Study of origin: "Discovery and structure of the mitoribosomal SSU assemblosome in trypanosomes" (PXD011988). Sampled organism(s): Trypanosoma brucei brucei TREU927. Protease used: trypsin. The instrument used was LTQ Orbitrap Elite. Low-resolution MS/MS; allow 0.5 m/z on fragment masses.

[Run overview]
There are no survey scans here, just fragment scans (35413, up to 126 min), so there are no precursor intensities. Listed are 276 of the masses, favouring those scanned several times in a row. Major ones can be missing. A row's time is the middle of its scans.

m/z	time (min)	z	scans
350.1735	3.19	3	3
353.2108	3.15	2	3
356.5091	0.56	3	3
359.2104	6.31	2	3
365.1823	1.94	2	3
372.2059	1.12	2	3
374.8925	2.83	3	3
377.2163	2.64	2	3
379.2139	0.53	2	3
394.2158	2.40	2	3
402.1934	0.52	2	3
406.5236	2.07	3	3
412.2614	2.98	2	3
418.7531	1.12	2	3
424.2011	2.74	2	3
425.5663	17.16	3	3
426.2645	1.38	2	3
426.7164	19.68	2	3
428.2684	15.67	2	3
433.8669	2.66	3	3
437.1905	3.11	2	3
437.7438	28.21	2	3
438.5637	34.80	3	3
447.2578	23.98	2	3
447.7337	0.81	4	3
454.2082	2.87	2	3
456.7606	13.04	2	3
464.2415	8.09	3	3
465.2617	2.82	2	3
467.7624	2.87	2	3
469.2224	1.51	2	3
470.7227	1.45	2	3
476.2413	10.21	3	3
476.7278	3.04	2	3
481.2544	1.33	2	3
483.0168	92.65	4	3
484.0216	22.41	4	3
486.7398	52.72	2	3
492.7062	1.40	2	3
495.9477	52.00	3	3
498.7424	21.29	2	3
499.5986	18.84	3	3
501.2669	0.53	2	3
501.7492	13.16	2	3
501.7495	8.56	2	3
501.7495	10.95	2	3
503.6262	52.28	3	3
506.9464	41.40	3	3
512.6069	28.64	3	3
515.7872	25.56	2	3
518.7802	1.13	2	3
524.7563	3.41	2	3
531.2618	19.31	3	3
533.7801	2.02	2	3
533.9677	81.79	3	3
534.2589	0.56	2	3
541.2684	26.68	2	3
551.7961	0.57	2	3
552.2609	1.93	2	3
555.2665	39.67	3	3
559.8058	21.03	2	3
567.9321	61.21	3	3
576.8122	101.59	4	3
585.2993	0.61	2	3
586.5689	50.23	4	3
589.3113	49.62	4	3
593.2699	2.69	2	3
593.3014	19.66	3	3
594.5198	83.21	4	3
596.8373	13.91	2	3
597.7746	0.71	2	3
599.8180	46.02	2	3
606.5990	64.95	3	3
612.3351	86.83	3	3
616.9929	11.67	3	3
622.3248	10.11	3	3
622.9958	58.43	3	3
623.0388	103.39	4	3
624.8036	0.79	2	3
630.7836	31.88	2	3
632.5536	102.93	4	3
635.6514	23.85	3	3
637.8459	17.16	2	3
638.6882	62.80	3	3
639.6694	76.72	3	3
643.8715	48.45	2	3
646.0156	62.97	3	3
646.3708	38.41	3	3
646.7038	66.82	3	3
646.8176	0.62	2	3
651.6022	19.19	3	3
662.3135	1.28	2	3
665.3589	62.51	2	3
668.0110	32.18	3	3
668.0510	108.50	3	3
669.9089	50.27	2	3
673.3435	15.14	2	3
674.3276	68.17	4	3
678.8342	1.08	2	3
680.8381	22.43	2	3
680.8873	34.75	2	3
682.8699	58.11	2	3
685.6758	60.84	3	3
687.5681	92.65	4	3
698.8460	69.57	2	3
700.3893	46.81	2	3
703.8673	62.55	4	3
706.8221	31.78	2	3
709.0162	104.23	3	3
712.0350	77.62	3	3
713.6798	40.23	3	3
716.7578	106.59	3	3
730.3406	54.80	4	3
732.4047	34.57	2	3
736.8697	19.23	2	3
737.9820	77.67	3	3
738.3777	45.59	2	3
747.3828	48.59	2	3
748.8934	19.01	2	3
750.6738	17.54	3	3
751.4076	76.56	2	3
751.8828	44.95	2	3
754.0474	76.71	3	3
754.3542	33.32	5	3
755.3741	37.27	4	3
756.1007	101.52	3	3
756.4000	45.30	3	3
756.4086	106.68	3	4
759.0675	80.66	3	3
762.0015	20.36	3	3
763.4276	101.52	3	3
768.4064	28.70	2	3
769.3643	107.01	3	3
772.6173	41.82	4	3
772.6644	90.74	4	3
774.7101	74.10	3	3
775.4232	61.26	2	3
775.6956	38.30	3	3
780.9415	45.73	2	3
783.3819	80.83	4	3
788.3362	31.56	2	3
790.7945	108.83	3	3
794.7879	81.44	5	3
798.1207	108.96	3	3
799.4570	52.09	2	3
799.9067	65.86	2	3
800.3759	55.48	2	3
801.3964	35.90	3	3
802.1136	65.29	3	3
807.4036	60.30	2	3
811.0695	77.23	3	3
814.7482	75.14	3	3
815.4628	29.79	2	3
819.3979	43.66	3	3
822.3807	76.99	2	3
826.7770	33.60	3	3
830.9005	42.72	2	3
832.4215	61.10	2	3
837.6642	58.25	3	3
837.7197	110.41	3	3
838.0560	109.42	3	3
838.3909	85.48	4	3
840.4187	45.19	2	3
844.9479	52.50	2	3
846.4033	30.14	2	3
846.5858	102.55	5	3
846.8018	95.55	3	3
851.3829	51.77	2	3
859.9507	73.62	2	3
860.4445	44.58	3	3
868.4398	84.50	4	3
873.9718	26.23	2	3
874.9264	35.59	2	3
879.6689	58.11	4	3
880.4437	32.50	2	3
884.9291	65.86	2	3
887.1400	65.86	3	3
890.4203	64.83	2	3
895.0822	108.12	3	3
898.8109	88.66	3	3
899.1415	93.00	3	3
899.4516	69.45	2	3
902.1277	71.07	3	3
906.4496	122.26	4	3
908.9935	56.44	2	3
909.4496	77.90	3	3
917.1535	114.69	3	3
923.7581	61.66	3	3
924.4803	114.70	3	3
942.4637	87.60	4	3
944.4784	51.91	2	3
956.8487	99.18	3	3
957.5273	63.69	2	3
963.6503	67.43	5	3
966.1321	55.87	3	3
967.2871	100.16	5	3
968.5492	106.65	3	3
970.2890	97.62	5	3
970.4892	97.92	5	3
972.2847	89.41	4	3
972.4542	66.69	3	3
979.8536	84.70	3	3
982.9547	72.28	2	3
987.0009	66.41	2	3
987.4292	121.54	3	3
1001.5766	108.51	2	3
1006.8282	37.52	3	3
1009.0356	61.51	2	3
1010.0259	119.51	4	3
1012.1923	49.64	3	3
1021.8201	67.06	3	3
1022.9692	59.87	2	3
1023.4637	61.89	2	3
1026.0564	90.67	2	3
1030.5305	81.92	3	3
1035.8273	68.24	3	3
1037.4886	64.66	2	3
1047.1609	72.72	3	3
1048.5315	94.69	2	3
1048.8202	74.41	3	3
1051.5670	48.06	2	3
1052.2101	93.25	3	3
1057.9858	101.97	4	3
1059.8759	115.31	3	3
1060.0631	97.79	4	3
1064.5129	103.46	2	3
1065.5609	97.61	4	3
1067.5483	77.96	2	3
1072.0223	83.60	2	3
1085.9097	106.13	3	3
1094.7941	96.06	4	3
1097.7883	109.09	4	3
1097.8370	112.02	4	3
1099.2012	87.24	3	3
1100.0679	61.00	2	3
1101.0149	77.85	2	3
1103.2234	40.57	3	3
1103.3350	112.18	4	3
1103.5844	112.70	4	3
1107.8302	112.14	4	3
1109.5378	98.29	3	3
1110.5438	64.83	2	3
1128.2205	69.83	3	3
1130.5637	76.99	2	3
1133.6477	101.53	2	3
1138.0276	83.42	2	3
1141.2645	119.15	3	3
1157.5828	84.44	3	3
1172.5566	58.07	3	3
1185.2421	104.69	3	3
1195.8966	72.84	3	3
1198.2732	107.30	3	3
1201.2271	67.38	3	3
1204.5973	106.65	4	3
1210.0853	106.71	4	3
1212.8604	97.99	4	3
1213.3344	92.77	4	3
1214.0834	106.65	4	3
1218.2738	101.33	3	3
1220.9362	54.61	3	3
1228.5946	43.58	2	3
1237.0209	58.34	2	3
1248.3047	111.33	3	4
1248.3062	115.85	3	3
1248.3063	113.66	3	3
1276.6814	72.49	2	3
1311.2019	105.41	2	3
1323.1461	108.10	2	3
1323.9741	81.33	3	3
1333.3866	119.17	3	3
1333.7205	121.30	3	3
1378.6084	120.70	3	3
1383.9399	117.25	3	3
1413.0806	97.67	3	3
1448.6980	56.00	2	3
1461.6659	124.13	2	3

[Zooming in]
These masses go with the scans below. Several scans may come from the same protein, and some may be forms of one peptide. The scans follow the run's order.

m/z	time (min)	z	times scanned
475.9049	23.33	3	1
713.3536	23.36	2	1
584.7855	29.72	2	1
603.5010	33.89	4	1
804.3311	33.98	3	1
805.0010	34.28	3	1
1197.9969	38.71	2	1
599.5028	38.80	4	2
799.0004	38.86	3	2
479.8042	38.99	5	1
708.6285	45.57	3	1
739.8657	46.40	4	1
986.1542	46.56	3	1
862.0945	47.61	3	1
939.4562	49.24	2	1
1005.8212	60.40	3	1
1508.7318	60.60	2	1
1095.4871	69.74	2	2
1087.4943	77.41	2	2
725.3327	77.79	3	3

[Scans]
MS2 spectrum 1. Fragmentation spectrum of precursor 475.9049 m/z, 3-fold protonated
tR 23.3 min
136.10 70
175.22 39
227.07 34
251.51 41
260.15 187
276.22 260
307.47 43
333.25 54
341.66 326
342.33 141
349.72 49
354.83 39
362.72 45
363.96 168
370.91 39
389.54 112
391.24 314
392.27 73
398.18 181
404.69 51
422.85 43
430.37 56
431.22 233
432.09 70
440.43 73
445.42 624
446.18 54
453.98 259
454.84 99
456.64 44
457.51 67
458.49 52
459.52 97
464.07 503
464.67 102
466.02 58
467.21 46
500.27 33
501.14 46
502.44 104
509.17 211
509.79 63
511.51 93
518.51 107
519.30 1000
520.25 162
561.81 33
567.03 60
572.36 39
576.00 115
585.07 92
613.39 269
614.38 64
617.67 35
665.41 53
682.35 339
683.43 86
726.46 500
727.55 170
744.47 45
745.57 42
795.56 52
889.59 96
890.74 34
Matched peaks: [(136.10, "imm(Y)"), (175.22, "y1"), (260.15, "y4^2"), (276.22, "y2"), (341.66, "y5^2"), (363.96, "b6-18^2"), (391.24, "y3"), (392.27, "y3+i"), (398.18, "y6^2"), (445.42, "b7-18^2"), (453.98, "y7-18^2 or b7^2"), (502.44, "b4 or y8-18^2"), (511.51, "y8^2"), (518.51, "b8^2"), (519.30, "y4"), (520.25, "y4+i"), (576.00, "b9^2 or y9-18^2"), (585.07, "y9^2"), (682.35, "y5"), (683.43, "y5+i"), (726.46, "b6-18"), (727.55, "b6-18+i"), (744.47, "b6"), (795.56, "y6")]
Rank 1: EKFPELYQDTR (99%)

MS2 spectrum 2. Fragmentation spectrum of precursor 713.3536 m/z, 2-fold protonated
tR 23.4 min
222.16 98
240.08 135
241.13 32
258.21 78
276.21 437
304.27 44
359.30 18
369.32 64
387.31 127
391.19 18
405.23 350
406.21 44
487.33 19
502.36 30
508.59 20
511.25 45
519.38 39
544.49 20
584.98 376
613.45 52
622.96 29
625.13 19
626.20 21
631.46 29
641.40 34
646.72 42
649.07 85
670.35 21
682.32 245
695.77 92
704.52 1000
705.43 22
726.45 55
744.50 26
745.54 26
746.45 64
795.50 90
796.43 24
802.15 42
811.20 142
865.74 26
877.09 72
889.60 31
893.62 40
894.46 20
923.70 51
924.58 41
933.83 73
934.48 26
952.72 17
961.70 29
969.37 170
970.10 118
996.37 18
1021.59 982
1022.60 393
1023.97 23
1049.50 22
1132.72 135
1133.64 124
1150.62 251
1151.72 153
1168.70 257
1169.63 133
The same neutral mass as scan 1, at another charge and at about the same time. The peaks in common include scan 1's b6, y2, y3, y4, y5, y6 and y9^2.
Matched peaks: [(240.08, "b2-18"), (276.21, "y2"), (387.31, "b3-18"), (391.19, "y3"), (405.23, "b3"), (406.21, "b3+i"), (519.38, "y4"), (584.98, "y9^2"), (613.45, "b5-18"), (631.46, "b5"), (649.07, "y10^2"), (682.32, "y5"), (704.52, "precursor-18^2"), (726.45, "b6-18"), (744.50, "b6"), (795.50, "y6"), (796.43, "y6+i"), (889.60, "b7-18"), (1021.59, "y8"), (1022.60, "y8+i"), (1132.72, "b9-18"), (1150.62, "b9"), (1151.72, "b9+i"), (1168.70, "y9"), (1169.63, "y9+i")]
Rank 1: EKFPELYQDTR (99%)

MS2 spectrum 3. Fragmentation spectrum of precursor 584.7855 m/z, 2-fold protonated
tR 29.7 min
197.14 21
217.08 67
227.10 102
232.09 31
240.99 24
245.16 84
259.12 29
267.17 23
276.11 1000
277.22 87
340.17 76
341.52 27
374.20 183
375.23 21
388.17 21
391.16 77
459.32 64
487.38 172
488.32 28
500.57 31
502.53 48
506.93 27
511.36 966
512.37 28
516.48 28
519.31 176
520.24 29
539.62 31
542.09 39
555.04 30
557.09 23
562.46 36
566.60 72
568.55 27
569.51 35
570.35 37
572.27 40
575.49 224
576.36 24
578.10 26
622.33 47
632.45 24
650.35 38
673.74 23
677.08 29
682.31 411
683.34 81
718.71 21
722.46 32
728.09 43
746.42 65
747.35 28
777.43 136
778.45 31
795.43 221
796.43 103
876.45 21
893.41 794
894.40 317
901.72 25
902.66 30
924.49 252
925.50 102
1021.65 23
Against scan 2, the neutral mass is about 257.14 Da lighter. The peaks in common include scan 2's y2, y3, y4, y5, y6 and y8. Shifted by that mass: scan 2's b5 to 374.20 (b3 here), b6 to 487.38 (b4 here), b9 to 893.41 (b7 here).
Matched peaks: [(217.08, "a2"), (227.10, "b2-18"), (245.16, "b2"), (259.12, "y2-17"), (276.11, "y2"), (374.20, "b3"), (375.23, "b3+i"), (391.16, "y3"), (459.32, "a4"), (487.38, "b4"), (488.32, "b4+i"), (511.36, "y8^2"), (519.31, "y4"), (520.24, "y4+i"), (622.33, "a5"), (650.35, "b5"), (682.31, "y5"), (683.34, "y5+i"), (777.43, "y6-18"), (795.43, "y6"), (796.43, "y6+i"), (876.45, "b7-17"), (893.41, "b7"), (894.40, "b7+i"), (924.49, "y7"), (925.50, "y7+i"), (1021.65, "y8")]
Rank 1: FPELYQDTR (99%)

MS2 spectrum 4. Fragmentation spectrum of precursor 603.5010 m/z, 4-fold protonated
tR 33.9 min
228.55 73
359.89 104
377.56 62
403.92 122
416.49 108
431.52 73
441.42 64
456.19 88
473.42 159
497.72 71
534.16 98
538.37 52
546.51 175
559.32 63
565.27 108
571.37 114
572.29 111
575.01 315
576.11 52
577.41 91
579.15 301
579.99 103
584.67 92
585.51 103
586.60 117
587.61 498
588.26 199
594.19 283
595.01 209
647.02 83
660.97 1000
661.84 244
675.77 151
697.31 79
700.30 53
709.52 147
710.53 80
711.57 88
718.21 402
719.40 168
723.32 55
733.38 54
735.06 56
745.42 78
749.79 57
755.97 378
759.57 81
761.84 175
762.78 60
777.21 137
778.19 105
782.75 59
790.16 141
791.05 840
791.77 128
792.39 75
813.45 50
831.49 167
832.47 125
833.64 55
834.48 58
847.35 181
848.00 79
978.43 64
Matched peaks: [(359.89, "y6^2"), (416.49, "y7^2"), (456.19, "y4"), (473.42, "y11^3 or b10^3"), (534.16, "b4"), (546.51, "y9^2"), (571.37, "y5"), (579.15, "b8^2"), (660.97, "b9^2"), (675.77, "y15^3"), (697.31, "b5"), (709.52, "y11^2 or b10^2"), (718.21, "y6"), (719.40, "y6+i"), (755.97, "b17^3"), (791.05, "b11^2"), (813.45, "y7-18"), (831.49, "y7"), (834.48, "b6"), (847.35, "b12^2"), (978.43, "b14^2")]
Rank 1: DRDM(ox)YHC(cam)YYPYLFDHGDK (99%)

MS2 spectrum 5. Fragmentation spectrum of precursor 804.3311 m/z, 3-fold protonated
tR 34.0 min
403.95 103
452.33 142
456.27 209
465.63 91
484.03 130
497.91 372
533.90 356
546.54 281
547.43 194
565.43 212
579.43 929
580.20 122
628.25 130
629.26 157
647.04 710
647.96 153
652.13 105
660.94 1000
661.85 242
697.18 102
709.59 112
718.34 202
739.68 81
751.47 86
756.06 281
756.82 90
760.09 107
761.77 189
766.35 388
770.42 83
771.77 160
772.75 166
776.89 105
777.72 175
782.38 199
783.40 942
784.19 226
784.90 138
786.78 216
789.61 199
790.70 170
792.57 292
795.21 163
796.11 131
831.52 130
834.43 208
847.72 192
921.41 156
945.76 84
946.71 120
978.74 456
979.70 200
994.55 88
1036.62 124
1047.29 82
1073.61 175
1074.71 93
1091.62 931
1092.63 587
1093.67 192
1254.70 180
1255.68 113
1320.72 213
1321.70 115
Same neutral mass as scan 4, in a different charge state and at about the same time. Recurring here: that scan's b8^2, b9^2, b12^2, b14^2, y4, y6, y7 and y9^2.
Matched peaks: [(456.27, "y4"), (497.91, "b7^2 or y8^2"), (546.54, "y9^2"), (579.43, "b8^2"), (660.94, "b9^2"), (709.59, "y11^2 or b10^2"), (718.34, "y6"), (766.35, "y17^3"), (789.61, "y12^2"), (831.52, "y7"), (834.43, "b6"), (847.72, "b12^2"), (978.74, "b14^2"), (994.55, "y8"), (1047.29, "b15^2"), (1091.62, "y9"), (1092.63, "y9+i"), (1254.70, "y10"), (1255.68, "y10+i")]
Rank 1: DRDM(ox)YHC(cam)YYPYLFDHGDK (99%)

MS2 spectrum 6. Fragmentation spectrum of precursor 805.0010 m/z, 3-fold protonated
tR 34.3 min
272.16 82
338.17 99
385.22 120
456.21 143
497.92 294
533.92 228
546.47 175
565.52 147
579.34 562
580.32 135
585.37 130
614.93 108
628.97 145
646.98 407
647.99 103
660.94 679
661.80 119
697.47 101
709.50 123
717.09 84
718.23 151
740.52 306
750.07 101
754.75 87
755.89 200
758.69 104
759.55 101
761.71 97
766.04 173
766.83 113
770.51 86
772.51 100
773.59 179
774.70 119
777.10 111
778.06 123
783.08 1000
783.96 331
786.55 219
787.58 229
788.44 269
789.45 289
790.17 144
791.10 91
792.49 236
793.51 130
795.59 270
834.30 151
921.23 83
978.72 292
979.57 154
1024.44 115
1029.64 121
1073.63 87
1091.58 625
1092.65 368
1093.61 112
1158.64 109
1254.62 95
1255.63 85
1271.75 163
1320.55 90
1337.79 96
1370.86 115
Matched peaks: [(272.16, "b2"), (456.21, "y4"), (497.92, "b7^2 or y8^2"), (546.47, "y9^2"), (579.34, "b8^2"), (660.94, "b9^2"), (709.50, "y11^2 or b10^2"), (718.23, "y6"), (755.89, "b17^3"), (789.45, "y12^2"), (834.30, "b6"), (921.23, "b13^2"), (978.72, "b14^2"), (1091.58, "y9"), (1092.65, "y9+i"), (1254.62, "y10"), (1255.63, "y10+i"), (1320.55, "b9")]
Rank 1: DRDM(ox)YHC(cam)YYPYLFDHGDK as its M+2 isotope (99%)

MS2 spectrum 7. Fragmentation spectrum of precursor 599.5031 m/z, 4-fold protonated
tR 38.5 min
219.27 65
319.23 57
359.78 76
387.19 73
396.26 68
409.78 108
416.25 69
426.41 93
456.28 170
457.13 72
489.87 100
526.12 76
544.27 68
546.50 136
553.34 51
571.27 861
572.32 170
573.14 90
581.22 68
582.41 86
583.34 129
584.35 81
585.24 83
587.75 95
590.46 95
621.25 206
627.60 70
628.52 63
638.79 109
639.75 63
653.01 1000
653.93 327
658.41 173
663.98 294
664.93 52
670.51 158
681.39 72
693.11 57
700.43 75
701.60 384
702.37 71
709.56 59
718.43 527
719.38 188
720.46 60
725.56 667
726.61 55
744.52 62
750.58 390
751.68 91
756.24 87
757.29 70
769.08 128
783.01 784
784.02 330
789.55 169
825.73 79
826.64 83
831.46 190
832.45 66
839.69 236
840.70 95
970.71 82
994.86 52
Compared with scan 5, the neutral mass is about 15.99 Da lighter. Shared peaks include scan 5's y4, y6, y7, y9^2 and y12^2. Moved by the same mass, divided by the ion's charge: that scan's b9^2 to 653.01, b12^2 to 839.69, b14^2 to 970.71.
Matched peaks: [(319.23, "y3"), (359.78, "y6^2"), (387.19, "b3"), (409.78, "b6^2"), (416.25, "y7^2"), (456.28, "y4"), (489.87, "b7^2"), (546.50, "y9^2"), (553.34, "y5-18"), (571.27, "y5"), (572.32, "y5+i"), (653.01, "b9^2"), (670.51, "y15^3"), (681.39, "b5"), (701.60, "b10^2"), (709.56, "y11^2"), (718.43, "y6"), (719.38, "y6+i"), (750.58, "b17^3"), (783.01, "b11^2"), (789.55, "y12^2"), (831.46, "y7"), (832.45, "y7+i"), (839.69, "b12^2"), (970.71, "b14^2")]
Rank 1: DRDMYHC(cam)YYPYLFDHGDK (99%)

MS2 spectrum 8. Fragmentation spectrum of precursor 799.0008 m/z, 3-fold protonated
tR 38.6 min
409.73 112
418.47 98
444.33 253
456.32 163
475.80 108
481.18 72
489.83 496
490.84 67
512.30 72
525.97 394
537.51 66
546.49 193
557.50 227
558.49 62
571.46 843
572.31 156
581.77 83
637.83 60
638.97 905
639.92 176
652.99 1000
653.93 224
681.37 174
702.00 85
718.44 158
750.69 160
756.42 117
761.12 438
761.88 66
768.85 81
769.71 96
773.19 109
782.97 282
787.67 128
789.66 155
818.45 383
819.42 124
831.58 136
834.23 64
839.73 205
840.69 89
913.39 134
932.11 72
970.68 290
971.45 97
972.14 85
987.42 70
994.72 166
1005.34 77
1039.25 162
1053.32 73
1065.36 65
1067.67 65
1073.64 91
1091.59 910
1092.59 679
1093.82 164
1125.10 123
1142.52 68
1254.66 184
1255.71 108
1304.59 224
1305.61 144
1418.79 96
The same neutral mass as scan 7, at another charge and at about the same time. Shared peaks include that scan's b12^2, b14^2, b17^3, y4, y6, y7, y9^2 and y12^2.
Matched peaks: [(409.73, "b6^2"), (456.32, "y4"), (489.83, "b7^2"), (537.51, "y9-18^2"), (546.49, "y9^2"), (571.46, "y5 or b8^2"), (652.99, "b9^2"), (681.37, "b5"), (718.44, "y6"), (750.69, "b17^3"), (761.12, "y17^3"), (782.97, "b11^2"), (789.66, "y12^2"), (818.45, "b6"), (819.42, "b6+i"), (831.58, "y7"), (839.73, "b12^2"), (970.68, "b14^2"), (1005.34, "y15^2"), (1039.25, "b15^2"), (1067.67, "b16^2"), (1073.64, "y9-18"), (1091.59, "y9"), (1092.59, "y9+i"), (1125.10, "b17^2"), (1254.66, "y10"), (1255.71, "y10+i"), (1304.59, "b9"), (1305.61, "b9+i")]
Rank 1: DRDMYHC(cam)YYPYLFDHGDK (99%)

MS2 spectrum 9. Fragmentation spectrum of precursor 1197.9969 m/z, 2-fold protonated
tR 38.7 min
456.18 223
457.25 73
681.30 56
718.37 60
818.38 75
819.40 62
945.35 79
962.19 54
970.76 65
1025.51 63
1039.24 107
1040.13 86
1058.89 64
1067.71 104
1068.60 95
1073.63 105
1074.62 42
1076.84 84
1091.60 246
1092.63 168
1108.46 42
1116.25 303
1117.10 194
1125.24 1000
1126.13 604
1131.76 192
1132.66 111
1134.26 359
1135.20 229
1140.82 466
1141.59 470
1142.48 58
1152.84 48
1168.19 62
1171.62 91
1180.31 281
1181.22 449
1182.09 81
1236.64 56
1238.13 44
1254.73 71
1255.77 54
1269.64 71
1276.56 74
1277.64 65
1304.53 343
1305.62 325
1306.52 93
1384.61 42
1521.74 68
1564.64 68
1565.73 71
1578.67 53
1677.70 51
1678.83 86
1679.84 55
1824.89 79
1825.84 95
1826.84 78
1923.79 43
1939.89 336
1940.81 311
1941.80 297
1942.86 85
Same neutral mass as scan 8, in a different charge state and at about the same time. The peaks in common include scan 8's b9, b15^2, b16^2, b17^2, y4, y6, y9 and y10.
Matched peaks: [(456.18, "y4"), (457.25, "y4+i"), (681.30, "b5"), (718.37, "y6"), (818.38, "b6"), (1039.24, "b15^2"), (1067.71, "b16^2"), (1073.63, "y9-18"), (1091.60, "y9"), (1092.63, "y9+i"), (1125.24, "b17^2"), (1131.76, "y17-18^2"), (1140.82, "y17^2"), (1141.59, "b8"), (1142.48, "b8+i"), (1236.64, "y10-18"), (1254.73, "y10"), (1255.77, "y10+i"), (1276.56, "a9"), (1304.53, "b9"), (1305.62, "b9+i"), (1384.61, "b10-17"), (1564.64, "b11"), (1565.73, "b11+i"), (1677.70, "b12"), (1824.89, "b13"), (1825.84, "b13+i"), (1939.89, "b14"), (1940.81, "b14+i")]
Rank 1: DRDMYHC(cam)YYPYLFDHGDK (99%)

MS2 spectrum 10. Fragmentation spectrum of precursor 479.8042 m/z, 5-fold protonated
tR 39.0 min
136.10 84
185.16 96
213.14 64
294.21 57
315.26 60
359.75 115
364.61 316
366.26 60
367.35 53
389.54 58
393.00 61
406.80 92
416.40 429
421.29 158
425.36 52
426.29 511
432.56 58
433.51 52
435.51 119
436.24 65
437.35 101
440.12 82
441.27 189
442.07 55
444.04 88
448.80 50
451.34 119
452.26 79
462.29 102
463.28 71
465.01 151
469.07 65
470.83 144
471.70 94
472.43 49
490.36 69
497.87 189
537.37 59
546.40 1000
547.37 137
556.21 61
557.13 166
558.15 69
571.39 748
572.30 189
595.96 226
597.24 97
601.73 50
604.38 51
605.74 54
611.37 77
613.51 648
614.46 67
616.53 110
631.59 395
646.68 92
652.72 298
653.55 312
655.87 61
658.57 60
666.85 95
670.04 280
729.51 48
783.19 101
Same neutral mass as scan 7, in a different charge state and at about the same time. Shared peaks include that scan's b9^2, b11^2, y5, y6^2, y7^2 and y9^2.
Matched peaks: [(136.10, "imm(Y)"), (359.75, "y6^2"), (364.61, "y9^3"), (416.40, "y7^2"), (497.87, "y8^2"), (546.40, "y9^2"), (571.39, "y5"), (572.30, "y5+i"), (652.72, "b9^2"), (783.19, "b11^2")]
Rank 1: DRDMYHC(cam)YYPYLFDHGDK (90%)

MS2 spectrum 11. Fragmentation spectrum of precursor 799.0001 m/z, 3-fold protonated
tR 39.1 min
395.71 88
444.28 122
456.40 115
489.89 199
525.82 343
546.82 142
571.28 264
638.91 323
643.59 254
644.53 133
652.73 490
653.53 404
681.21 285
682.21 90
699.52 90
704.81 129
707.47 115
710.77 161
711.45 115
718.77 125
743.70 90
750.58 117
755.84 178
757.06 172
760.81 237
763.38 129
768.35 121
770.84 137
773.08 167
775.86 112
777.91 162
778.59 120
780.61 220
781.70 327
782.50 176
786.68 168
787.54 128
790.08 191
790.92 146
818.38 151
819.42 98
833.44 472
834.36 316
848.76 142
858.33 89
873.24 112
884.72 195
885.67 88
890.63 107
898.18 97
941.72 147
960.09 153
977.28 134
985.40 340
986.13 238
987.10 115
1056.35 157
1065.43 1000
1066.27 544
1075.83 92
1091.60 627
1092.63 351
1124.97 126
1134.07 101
The same neutral mass as scan 9, in a different charge state and at about the same time. Shared peaks include scan 9's b5, b6, b17^2, y4 and y9.
Matched peaks: [(456.40, "y4"), (489.89, "b7^2"), (571.28, "y5"), (652.73, "b9^2"), (681.21, "b5"), (682.21, "b5+i"), (818.38, "b6"), (819.42, "b6+i"), (1091.60, "y9"), (1092.63, "y9+i"), (1124.97, "b17^2")]
Rank 1: DRDMYHC(cam)YYPYLFDHGDK (99%)

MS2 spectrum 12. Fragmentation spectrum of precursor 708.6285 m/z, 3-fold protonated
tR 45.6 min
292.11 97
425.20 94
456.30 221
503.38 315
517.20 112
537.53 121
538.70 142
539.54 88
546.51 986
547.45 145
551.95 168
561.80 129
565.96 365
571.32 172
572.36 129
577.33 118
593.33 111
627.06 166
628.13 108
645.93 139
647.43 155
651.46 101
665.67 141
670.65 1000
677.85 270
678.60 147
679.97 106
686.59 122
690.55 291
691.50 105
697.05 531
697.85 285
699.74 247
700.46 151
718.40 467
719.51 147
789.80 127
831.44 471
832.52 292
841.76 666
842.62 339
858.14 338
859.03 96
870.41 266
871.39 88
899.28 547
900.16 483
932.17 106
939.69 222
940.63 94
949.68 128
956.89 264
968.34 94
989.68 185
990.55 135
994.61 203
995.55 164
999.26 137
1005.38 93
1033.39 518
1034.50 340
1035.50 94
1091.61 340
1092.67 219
Against scan 11, the neutral mass is about 271.11 Da lighter. The peaks in common include scan 11's y4, y5 and y9. Shifted by that mass, divided by the ion's charge: that scan's b9^2 to 517.20 (b7^2 here), b17^2 to 989.68 (b15^2 here).
Matched peaks: [(456.30, "y4"), (517.20, "b7^2"), (546.51, "y9^2"), (565.96, "b8^2"), (571.32, "y5"), (647.43, "b9^2"), (670.65, "y15^3"), (718.40, "y6"), (719.51, "y6+i"), (831.44, "y7"), (832.52, "y7+i"), (858.14, "y13^2"), (870.41, "b6"), (871.39, "b6+i"), (932.17, "b14^2"), (939.69, "y14^2"), (989.68, "b15^2"), (994.61, "y8"), (995.55, "y8+i"), (1005.38, "a7 or y15^2"), (1033.39, "b7"), (1034.50, "b7+i"), (1091.61, "y9"), (1092.67, "y9+i")]
Rank 1: DMYHC(cam)YYPYLFDHGDK (99%)

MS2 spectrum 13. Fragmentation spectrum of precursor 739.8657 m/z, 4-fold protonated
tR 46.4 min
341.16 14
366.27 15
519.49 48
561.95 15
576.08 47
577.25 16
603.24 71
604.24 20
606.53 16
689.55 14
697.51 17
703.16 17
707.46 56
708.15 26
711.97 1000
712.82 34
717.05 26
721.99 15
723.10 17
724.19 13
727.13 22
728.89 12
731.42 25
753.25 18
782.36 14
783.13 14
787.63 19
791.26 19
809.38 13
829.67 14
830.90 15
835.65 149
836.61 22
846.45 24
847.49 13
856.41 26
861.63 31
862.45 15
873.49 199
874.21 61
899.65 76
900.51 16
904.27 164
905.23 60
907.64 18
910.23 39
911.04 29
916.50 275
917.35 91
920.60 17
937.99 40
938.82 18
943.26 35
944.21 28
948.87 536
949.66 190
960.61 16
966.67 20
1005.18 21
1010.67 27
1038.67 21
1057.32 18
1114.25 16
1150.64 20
Matched peaks: [(707.46, "b6"), (727.13, "y12^2"), (731.42, "y6"), (846.45, "y7"), (847.49, "y7+i"), (873.49, "b14^2 or y21^3"), (904.27, "y15^2"), (916.50, "y22^3"), (948.87, "y23^3"), (1150.64, "b9")]
Rank 1: IPENPREWQPEQLQTTYDAIREDK (99%)

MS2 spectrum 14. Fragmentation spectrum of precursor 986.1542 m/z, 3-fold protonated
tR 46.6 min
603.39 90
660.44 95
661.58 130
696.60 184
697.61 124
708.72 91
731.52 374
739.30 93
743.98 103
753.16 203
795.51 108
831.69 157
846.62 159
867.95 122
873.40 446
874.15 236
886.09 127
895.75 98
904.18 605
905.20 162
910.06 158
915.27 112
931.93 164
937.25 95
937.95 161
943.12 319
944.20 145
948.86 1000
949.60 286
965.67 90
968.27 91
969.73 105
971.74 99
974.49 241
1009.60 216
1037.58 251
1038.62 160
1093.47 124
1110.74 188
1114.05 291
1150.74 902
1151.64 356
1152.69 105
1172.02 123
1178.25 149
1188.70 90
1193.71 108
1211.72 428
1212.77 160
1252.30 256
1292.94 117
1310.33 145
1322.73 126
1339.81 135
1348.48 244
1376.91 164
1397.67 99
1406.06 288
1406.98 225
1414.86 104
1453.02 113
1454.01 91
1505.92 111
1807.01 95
The same neutral mass as scan 13, in a different charge state and at about the same time. Recurring here: that scan's b9, y6, y7, y15^2 and y23^3.
Matched peaks: [(603.39, "y15^3"), (660.44, "y5"), (731.52, "y6"), (743.98, "b12-18^2"), (753.16, "b12^2"), (846.62, "y7"), (873.40, "y21^3 or b14^2"), (904.18, "y15^2"), (915.27, "b15-18^2"), (948.86, "y23^3"), (965.67, "b16-18^2"), (968.27, "y16^2"), (974.49, "b16^2"), (1009.60, "y8"), (1110.74, "y9"), (1150.74, "b9"), (1151.64, "b9+i"), (1193.71, "y10-18"), (1211.72, "y10"), (1212.77, "y10+i"), (1252.30, "y20^2"), (1322.73, "y11-17"), (1339.81, "y11"), (1348.48, "b22^2"), (1376.91, "b11"), (1406.06, "b23^2"), (1807.01, "y15")]
Rank 1: IPENPREWQPEQLQTTYDAIREDK (99%)

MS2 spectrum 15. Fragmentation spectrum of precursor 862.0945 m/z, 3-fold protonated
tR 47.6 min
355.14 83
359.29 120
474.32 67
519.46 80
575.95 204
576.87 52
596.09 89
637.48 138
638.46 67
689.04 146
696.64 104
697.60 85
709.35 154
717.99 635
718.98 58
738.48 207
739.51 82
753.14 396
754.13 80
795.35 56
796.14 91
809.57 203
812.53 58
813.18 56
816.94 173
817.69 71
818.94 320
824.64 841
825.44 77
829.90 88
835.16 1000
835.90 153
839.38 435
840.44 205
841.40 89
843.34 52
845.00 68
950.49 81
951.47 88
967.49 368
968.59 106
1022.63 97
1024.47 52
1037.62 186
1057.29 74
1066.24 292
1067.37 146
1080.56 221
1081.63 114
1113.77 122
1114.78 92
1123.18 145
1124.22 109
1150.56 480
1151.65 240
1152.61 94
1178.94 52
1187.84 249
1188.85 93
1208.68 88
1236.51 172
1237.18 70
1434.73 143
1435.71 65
Against scan 13, this peptide measures about 372.17 Da lighter. The peaks in common include scan 13's b9. Shifted by that mass, divided by the ion's charge: that scan's y6 to 359.29 (y3 here), y7 to 474.32 (y4 here), y15^2 to 717.99 (y12^2 here), y23^3 to 824.64 (y20^3 here).
Matched peaks: [(359.29, "y3"), (474.32, "y4"), (575.95, "b9^2"), (689.04, "b11^2"), (717.99, "y12^2"), (738.48, "y6"), (739.51, "y6+i"), (753.14, "b12^2"), (809.57, "b13^2"), (824.64, "y20^3"), (839.38, "y7"), (840.44, "y7+i"), (950.49, "y8-17"), (967.49, "y8"), (968.59, "y8+i"), (1022.63, "b8"), (1066.24, "y17^2"), (1080.56, "y9"), (1081.63, "y9+i"), (1113.77, "b18^2"), (1123.18, "y18^2"), (1150.56, "b9"), (1151.65, "b9+i"), (1187.84, "y19^2"), (1208.68, "y10"), (1236.51, "y20^2"), (1434.73, "y12"), (1435.71, "y12+i")]
Rank 1: IPENPREWQPEQLQTTYDAIR (99%)

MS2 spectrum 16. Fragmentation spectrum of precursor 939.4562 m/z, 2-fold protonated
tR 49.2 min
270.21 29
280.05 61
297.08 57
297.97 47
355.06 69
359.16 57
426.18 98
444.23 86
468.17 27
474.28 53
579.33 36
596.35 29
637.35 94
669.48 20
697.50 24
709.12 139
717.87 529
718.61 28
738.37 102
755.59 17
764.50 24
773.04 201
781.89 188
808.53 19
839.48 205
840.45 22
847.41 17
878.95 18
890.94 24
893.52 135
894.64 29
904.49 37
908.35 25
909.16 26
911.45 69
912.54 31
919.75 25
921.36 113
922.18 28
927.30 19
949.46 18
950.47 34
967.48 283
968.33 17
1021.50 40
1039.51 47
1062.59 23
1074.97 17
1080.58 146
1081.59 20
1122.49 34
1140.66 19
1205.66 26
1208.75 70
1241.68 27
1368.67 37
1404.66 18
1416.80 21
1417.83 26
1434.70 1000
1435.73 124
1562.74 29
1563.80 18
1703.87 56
Compared with scan 15, this peptide measures about 706.36 Da lighter. Shared peaks include scan 15's y4, y6, y7, y8, y9, y10, y12 and y12^2. Moved by the same mass: that scan's b9 to 444.23 (b3 here).
Matched peaks: [(270.21, "y2-18"), (359.16, "y3"), (426.18, "b3-18"), (444.23, "b3"), (474.28, "y4"), (637.35, "y5"), (669.48, "y11^2"), (709.12, "y12-18^2"), (717.87, "y12^2"), (738.37, "y6"), (773.04, "y13-18^2"), (781.89, "y13^2"), (839.48, "y7"), (840.45, "y7+i"), (893.52, "b7-18"), (894.64, "b7-18+i"), (911.45, "b7"), (912.54, "b7+i"), (949.46, "y8-18"), (950.47, "y8-17"), (967.48, "y8"), (968.33, "y8+i"), (1021.50, "b8-18"), (1039.51, "b8"), (1062.59, "y9-18"), (1080.58, "y9"), (1081.59, "y9+i"), (1122.49, "b9-18"), (1208.75, "y10"), (1241.68, "b10"), (1404.66, "b11"), (1416.80, "y12-18"), (1417.83, "y12-17"), (1434.70, "y12"), (1435.73, "y12+i"), (1703.87, "b14")]
Rank 1: EWQPEQLQTTYDAIR (99%)

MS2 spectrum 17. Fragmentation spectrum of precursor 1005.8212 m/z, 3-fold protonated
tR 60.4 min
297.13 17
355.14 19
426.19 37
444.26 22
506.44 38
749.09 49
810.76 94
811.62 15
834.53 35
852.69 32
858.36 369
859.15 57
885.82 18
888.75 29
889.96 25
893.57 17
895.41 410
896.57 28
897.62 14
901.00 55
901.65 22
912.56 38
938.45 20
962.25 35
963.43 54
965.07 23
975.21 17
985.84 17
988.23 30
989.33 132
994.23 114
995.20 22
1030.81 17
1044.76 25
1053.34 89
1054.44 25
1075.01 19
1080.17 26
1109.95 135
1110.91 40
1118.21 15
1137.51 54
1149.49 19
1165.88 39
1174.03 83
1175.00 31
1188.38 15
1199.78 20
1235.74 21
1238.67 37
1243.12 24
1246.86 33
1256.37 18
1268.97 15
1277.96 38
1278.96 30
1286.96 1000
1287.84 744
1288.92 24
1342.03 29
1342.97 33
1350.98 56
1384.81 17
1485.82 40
Relative to scan 16, the neutral mass is about 1137.54 Da heavier. Shared peaks include scan 16's b3. Shifted by that mass, divided by the ion's charge: that scan's y12^2 to 1286.96 (y21^2 here), y13^2 to 1350.98 (y22^2 here).
Matched peaks: [(426.19, "b3-18"), (444.26, "b3"), (506.44, "y4"), (749.09, "y12^2"), (858.36, "y21^3"), (895.41, "y7-17 or y22-17^3"), (912.56, "y7"), (938.45, "y15^2"), (989.33, "y16^2"), (1053.34, "y17^2"), (1109.95, "y18^2"), (1174.03, "y19^2"), (1286.96, "y21^2"), (1350.98, "y22^2")]
Rank 1: EWQPEQLQTTYDAIREDKYDAFIR (90%)

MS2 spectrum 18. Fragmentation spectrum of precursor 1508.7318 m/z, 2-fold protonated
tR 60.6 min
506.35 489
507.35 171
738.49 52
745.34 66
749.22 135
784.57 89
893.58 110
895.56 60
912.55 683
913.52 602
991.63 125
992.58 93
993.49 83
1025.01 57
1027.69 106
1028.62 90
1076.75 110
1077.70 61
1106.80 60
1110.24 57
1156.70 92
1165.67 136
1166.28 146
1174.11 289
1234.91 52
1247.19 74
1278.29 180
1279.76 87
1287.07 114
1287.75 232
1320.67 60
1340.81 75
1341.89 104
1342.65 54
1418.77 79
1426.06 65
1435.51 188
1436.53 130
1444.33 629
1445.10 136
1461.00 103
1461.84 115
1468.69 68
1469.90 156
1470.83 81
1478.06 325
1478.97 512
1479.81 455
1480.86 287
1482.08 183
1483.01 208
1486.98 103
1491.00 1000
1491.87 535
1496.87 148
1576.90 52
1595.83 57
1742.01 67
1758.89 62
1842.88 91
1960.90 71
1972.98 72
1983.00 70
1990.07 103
Against scan 17, this peptide measures about 1.01 Da heavier. Shared peaks include that scan's y4, y7, y12^2, y18^2, y19^2 and y21^2.
Matched peaks: [(506.35, "y4"), (507.35, "y4+i"), (749.22, "y12^2"), (784.57, "y6"), (893.58, "b7-18"), (895.56, "y7-17"), (912.55, "y7"), (1027.69, "y8"), (1110.24, "y18^2"), (1156.70, "y9"), (1174.11, "y19^2"), (1278.29, "y21-18^2"), (1287.07, "y21^2"), (1435.51, "y23-18^2"), (1444.33, "y23^2"), (1496.87, "y12"), (1842.88, "b15-18"), (1972.98, "b16-17"), (1990.07, "b16")]
Rank 1: EWQPEQLQ(deam)TTYDAIREDKYDAFIR (50%); EWQPEQLQTTYDAIREDKYDAFIR as its M+1 isotope (25%); EWQPEQ(deam)LQTTYDAIREDKYDAFIR (10%)

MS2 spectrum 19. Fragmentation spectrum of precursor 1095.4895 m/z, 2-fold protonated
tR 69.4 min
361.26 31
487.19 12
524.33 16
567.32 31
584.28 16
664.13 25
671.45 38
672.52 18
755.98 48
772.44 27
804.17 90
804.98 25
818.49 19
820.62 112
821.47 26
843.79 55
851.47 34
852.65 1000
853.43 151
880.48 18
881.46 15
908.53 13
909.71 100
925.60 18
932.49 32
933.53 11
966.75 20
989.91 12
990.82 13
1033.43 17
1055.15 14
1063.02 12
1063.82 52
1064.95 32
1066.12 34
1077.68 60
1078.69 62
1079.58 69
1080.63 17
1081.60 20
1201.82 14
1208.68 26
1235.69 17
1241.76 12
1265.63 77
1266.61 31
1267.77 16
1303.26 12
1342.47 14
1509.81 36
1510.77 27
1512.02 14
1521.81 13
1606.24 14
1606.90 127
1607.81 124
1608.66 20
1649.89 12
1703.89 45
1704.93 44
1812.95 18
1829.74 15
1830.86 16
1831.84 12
Matched peaks: [(361.26, "y3"), (524.33, "y4"), (567.32, "b5-17"), (671.45, "y5"), (672.52, "y5+i"), (804.17, "y13^2"), (818.49, "y6"), (852.65, "y14^2"), (909.71, "y15^2"), (932.49, "y7"), (933.53, "y7+i"), (1079.58, "y8"), (1080.63, "y8+i"), (1208.68, "y9"), (1265.63, "y10"), (1266.61, "y10+i"), (1509.81, "y12"), (1510.77, "y12+i"), (1606.90, "y13"), (1607.81, "y13+i"), (1703.89, "y14"), (1704.93, "y14+i")]
Rank 1: AWDNPPPFGEFNM(ox)FYSVR (99%)

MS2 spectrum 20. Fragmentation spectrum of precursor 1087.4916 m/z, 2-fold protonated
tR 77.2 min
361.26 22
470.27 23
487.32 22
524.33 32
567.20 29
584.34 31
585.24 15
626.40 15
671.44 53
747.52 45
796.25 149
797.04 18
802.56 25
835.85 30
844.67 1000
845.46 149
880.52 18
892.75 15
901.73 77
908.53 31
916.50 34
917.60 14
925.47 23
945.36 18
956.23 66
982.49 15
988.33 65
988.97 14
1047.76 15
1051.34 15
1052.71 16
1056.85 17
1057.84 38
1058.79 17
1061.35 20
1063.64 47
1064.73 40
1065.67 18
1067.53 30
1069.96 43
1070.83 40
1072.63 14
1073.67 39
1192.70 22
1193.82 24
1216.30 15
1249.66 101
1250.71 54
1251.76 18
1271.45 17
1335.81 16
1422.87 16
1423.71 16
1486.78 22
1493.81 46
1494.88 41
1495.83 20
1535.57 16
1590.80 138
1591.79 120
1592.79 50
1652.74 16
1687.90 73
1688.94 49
Relative to scan 19, this peptide measures about 16.00 Da lighter. Shared peaks include scan 19's y3, y4 and y5. Shifted by that mass: scan 19's y6 to 802.56, y7 to 916.50, y8 to 1063.64, y9 to 1192.70, y10 to 1249.66.
Matched peaks: [(361.26, "y3"), (470.27, "b4-17"), (487.32, "b4"), (524.33, "y4"), (567.20, "b5-17"), (584.34, "b5"), (585.24, "b5+i"), (671.44, "y5"), (747.52, "y12^2"), (796.25, "y13^2"), (802.56, "y6"), (844.67, "y14^2"), (901.73, "y15^2"), (908.53, "b8-17"), (916.50, "y7"), (917.60, "y7+i"), (925.47, "b8"), (982.49, "b9"), (1063.64, "y8"), (1192.70, "y9"), (1249.66, "y10"), (1250.71, "y10+i"), (1486.78, "b13-17"), (1493.81, "y12"), (1494.88, "y12+i"), (1590.80, "y13"), (1591.79, "y13+i"), (1687.90, "y14"), (1688.94, "y14+i")]
Rank 1: AWDNPPPFGEFNMFYSVR (99%)

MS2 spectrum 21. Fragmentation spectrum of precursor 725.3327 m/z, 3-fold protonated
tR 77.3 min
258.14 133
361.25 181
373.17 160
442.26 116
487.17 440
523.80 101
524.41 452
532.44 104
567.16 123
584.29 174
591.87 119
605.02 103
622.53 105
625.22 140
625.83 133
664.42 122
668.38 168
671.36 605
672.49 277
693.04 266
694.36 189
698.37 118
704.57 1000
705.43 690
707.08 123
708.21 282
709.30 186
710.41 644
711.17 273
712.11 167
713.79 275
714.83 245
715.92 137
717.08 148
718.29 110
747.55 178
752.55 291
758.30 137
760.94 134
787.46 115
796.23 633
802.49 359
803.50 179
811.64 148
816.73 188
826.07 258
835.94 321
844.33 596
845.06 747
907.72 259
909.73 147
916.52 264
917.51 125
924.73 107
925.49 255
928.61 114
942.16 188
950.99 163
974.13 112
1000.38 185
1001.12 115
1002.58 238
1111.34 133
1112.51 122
Same neutral mass as scan 20, in a different charge state and at about the same time. Recurring here: scan 20's y3, y4, y5, y6, y7, y12^2, y13^2 and y14^2.
Matched peaks: [(258.14, "b2"), (361.25, "y3"), (373.17, "b3"), (487.17, "b4"), (524.41, "y4"), (532.44, "y8^2"), (584.29, "b5"), (671.36, "y5"), (672.49, "y5+i"), (747.55, "y12^2"), (752.55, "b13^2"), (796.23, "y13^2"), (802.49, "y6"), (803.50, "y6+i"), (826.07, "b14^2"), (844.33, "y14^2"), (907.72, "b15^2"), (916.52, "y7"), (917.51, "y7+i"), (925.49, "b8"), (942.16, "b16-18^2"), (950.99, "b16^2")]
Rank 1: AWDNPPPFGEFNMFYSVR (99%)

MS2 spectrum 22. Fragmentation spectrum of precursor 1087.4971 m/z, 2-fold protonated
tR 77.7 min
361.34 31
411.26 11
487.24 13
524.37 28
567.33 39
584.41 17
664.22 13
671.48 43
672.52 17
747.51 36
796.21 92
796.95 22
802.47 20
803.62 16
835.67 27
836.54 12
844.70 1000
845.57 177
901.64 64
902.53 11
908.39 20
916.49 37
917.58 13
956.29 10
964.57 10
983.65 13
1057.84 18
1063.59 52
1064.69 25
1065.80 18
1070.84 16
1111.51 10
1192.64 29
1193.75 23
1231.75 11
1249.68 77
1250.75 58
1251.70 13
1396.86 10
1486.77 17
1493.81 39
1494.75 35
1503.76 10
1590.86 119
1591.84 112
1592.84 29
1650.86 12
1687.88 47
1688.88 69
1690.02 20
Same neutral mass as scan 21, at another charge and at about the same time. Recurring here: scan 21's y3, y4, y5, y6, y7, y12^2, y13^2 and y14^2.
Matched peaks: [(361.34, "y3"), (524.37, "y4"), (567.33, "b5-17"), (671.48, "y5"), (672.52, "y5+i"), (747.51, "y12^2"), (796.21, "y13^2"), (802.47, "y6"), (835.67, "y14-18^2"), (844.70, "y14^2"), (901.64, "y15^2"), (916.49, "y7"), (917.58, "y7+i"), (964.57, "b9-18"), (1063.59, "y8"), (1064.69, "y8+i"), (1192.64, "y9"), (1193.75, "y9+i"), (1249.68, "y10"), (1250.75, "y10+i"), (1493.81, "y12"), (1494.75, "y12+i"), (1503.76, "b13"), (1590.86, "y13"), (1591.84, "y13+i"), (1687.88, "y14")]
Rank 1: AWDNPPPFGEFNMFYSVR (99%)

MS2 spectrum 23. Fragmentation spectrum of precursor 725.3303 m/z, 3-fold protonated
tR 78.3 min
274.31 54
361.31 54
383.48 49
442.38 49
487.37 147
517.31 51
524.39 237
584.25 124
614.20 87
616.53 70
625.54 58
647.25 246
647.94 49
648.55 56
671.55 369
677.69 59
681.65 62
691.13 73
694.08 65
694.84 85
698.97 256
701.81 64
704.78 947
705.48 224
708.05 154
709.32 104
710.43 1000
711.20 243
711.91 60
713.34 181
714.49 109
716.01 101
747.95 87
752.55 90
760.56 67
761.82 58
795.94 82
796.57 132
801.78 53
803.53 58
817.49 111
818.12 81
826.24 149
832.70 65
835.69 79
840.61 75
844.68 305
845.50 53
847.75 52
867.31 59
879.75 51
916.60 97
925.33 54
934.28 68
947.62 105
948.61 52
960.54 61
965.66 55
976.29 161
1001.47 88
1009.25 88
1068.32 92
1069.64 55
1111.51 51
Same neutral mass as scan 20, at another charge. The peaks in common include that scan's b4, b5, y3, y4, y5, y7, y13^2 and y14^2.
Matched peaks: [(274.31, "y2"), (361.31, "y3"), (487.37, "b4"), (524.39, "y4"), (584.25, "b5"), (625.54, "y10^2"), (671.55, "y5"), (698.97, "y11^2"), (752.55, "b13^2"), (760.56, "b7-18"), (795.94, "y13^2"), (826.24, "b14^2"), (844.68, "y14^2"), (916.60, "y7"), (1111.51, "b10")]
Rank 1: AWDNPPPFGEFNMFYSVR (99%)

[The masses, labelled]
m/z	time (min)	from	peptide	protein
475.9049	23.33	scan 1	EKFPELYQDTR	Tb03.5L5.850
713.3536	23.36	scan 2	EKFPELYQDTR	Tb03.5L5.850
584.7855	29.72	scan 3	FPELYQDTR	Tb03.5L5.850
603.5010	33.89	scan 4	DRDM(ox)YHC(cam)YYPYLFDHGDK	Tb03.5L5.850
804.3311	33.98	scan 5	DRDM(ox)YHC(cam)YYPYLFDHGDK	Tb03.5L5.850
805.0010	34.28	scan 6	DRDM(ox)YHC(cam)YYPYLFDHGDK as its M+2 isotope	Tb03.5L5.850
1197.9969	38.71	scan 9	DRDMYHC(cam)YYPYLFDHGDK	Tb03.5L5.850
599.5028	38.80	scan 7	DRDMYHC(cam)YYPYLFDHGDK	Tb03.5L5.850
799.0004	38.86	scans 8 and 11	DRDMYHC(cam)YYPYLFDHGDK	Tb03.5L5.850
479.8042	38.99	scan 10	DRDMYHC(cam)YYPYLFDHGDK	Tb03.5L5.850
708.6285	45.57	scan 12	DMYHC(cam)YYPYLFDHGDK	Tb03.5L5.850
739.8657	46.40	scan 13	IPENPREWQPEQLQTTYDAIREDK	Tb03.5L5.850
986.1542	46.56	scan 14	IPENPREWQPEQLQTTYDAIREDK	Tb03.5L5.850
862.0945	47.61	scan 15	IPENPREWQPEQLQTTYDAIR	Tb03.5L5.850
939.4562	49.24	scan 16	EWQPEQLQTTYDAIR	Tb03.5L5.850
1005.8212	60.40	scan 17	EWQPEQLQTTYDAIREDKYDAFIR	Tb03.5L5.850
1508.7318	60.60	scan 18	EWQPEQLQ(deam)TTYDAIREDKYDAFIR (uncertain)	Tb03.5L5.850
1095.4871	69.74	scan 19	AWDNPPPFGEFNM(ox)FYSVR	Tb03.5L5.850
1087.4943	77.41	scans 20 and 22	AWDNPPPFGEFNMFYSVR	Tb03.5L5.850
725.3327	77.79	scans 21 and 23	AWDNPPPFGEFNMFYSVR	Tb03.5L5.850

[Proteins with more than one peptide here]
- Scans 1, 2, 3, 4, 5, 6, 7, 8, 9, 10, 11, 12, 13, 14, 15, 16, 17, 18, 19, 20, 21, 22 and 23: 9 peptides of Large ribosomal subunit protein uL3m (Tb03.5L5.850, Q580R4). These scans cover residues 53-70, 77-106 and 109-137 of its 473 residues.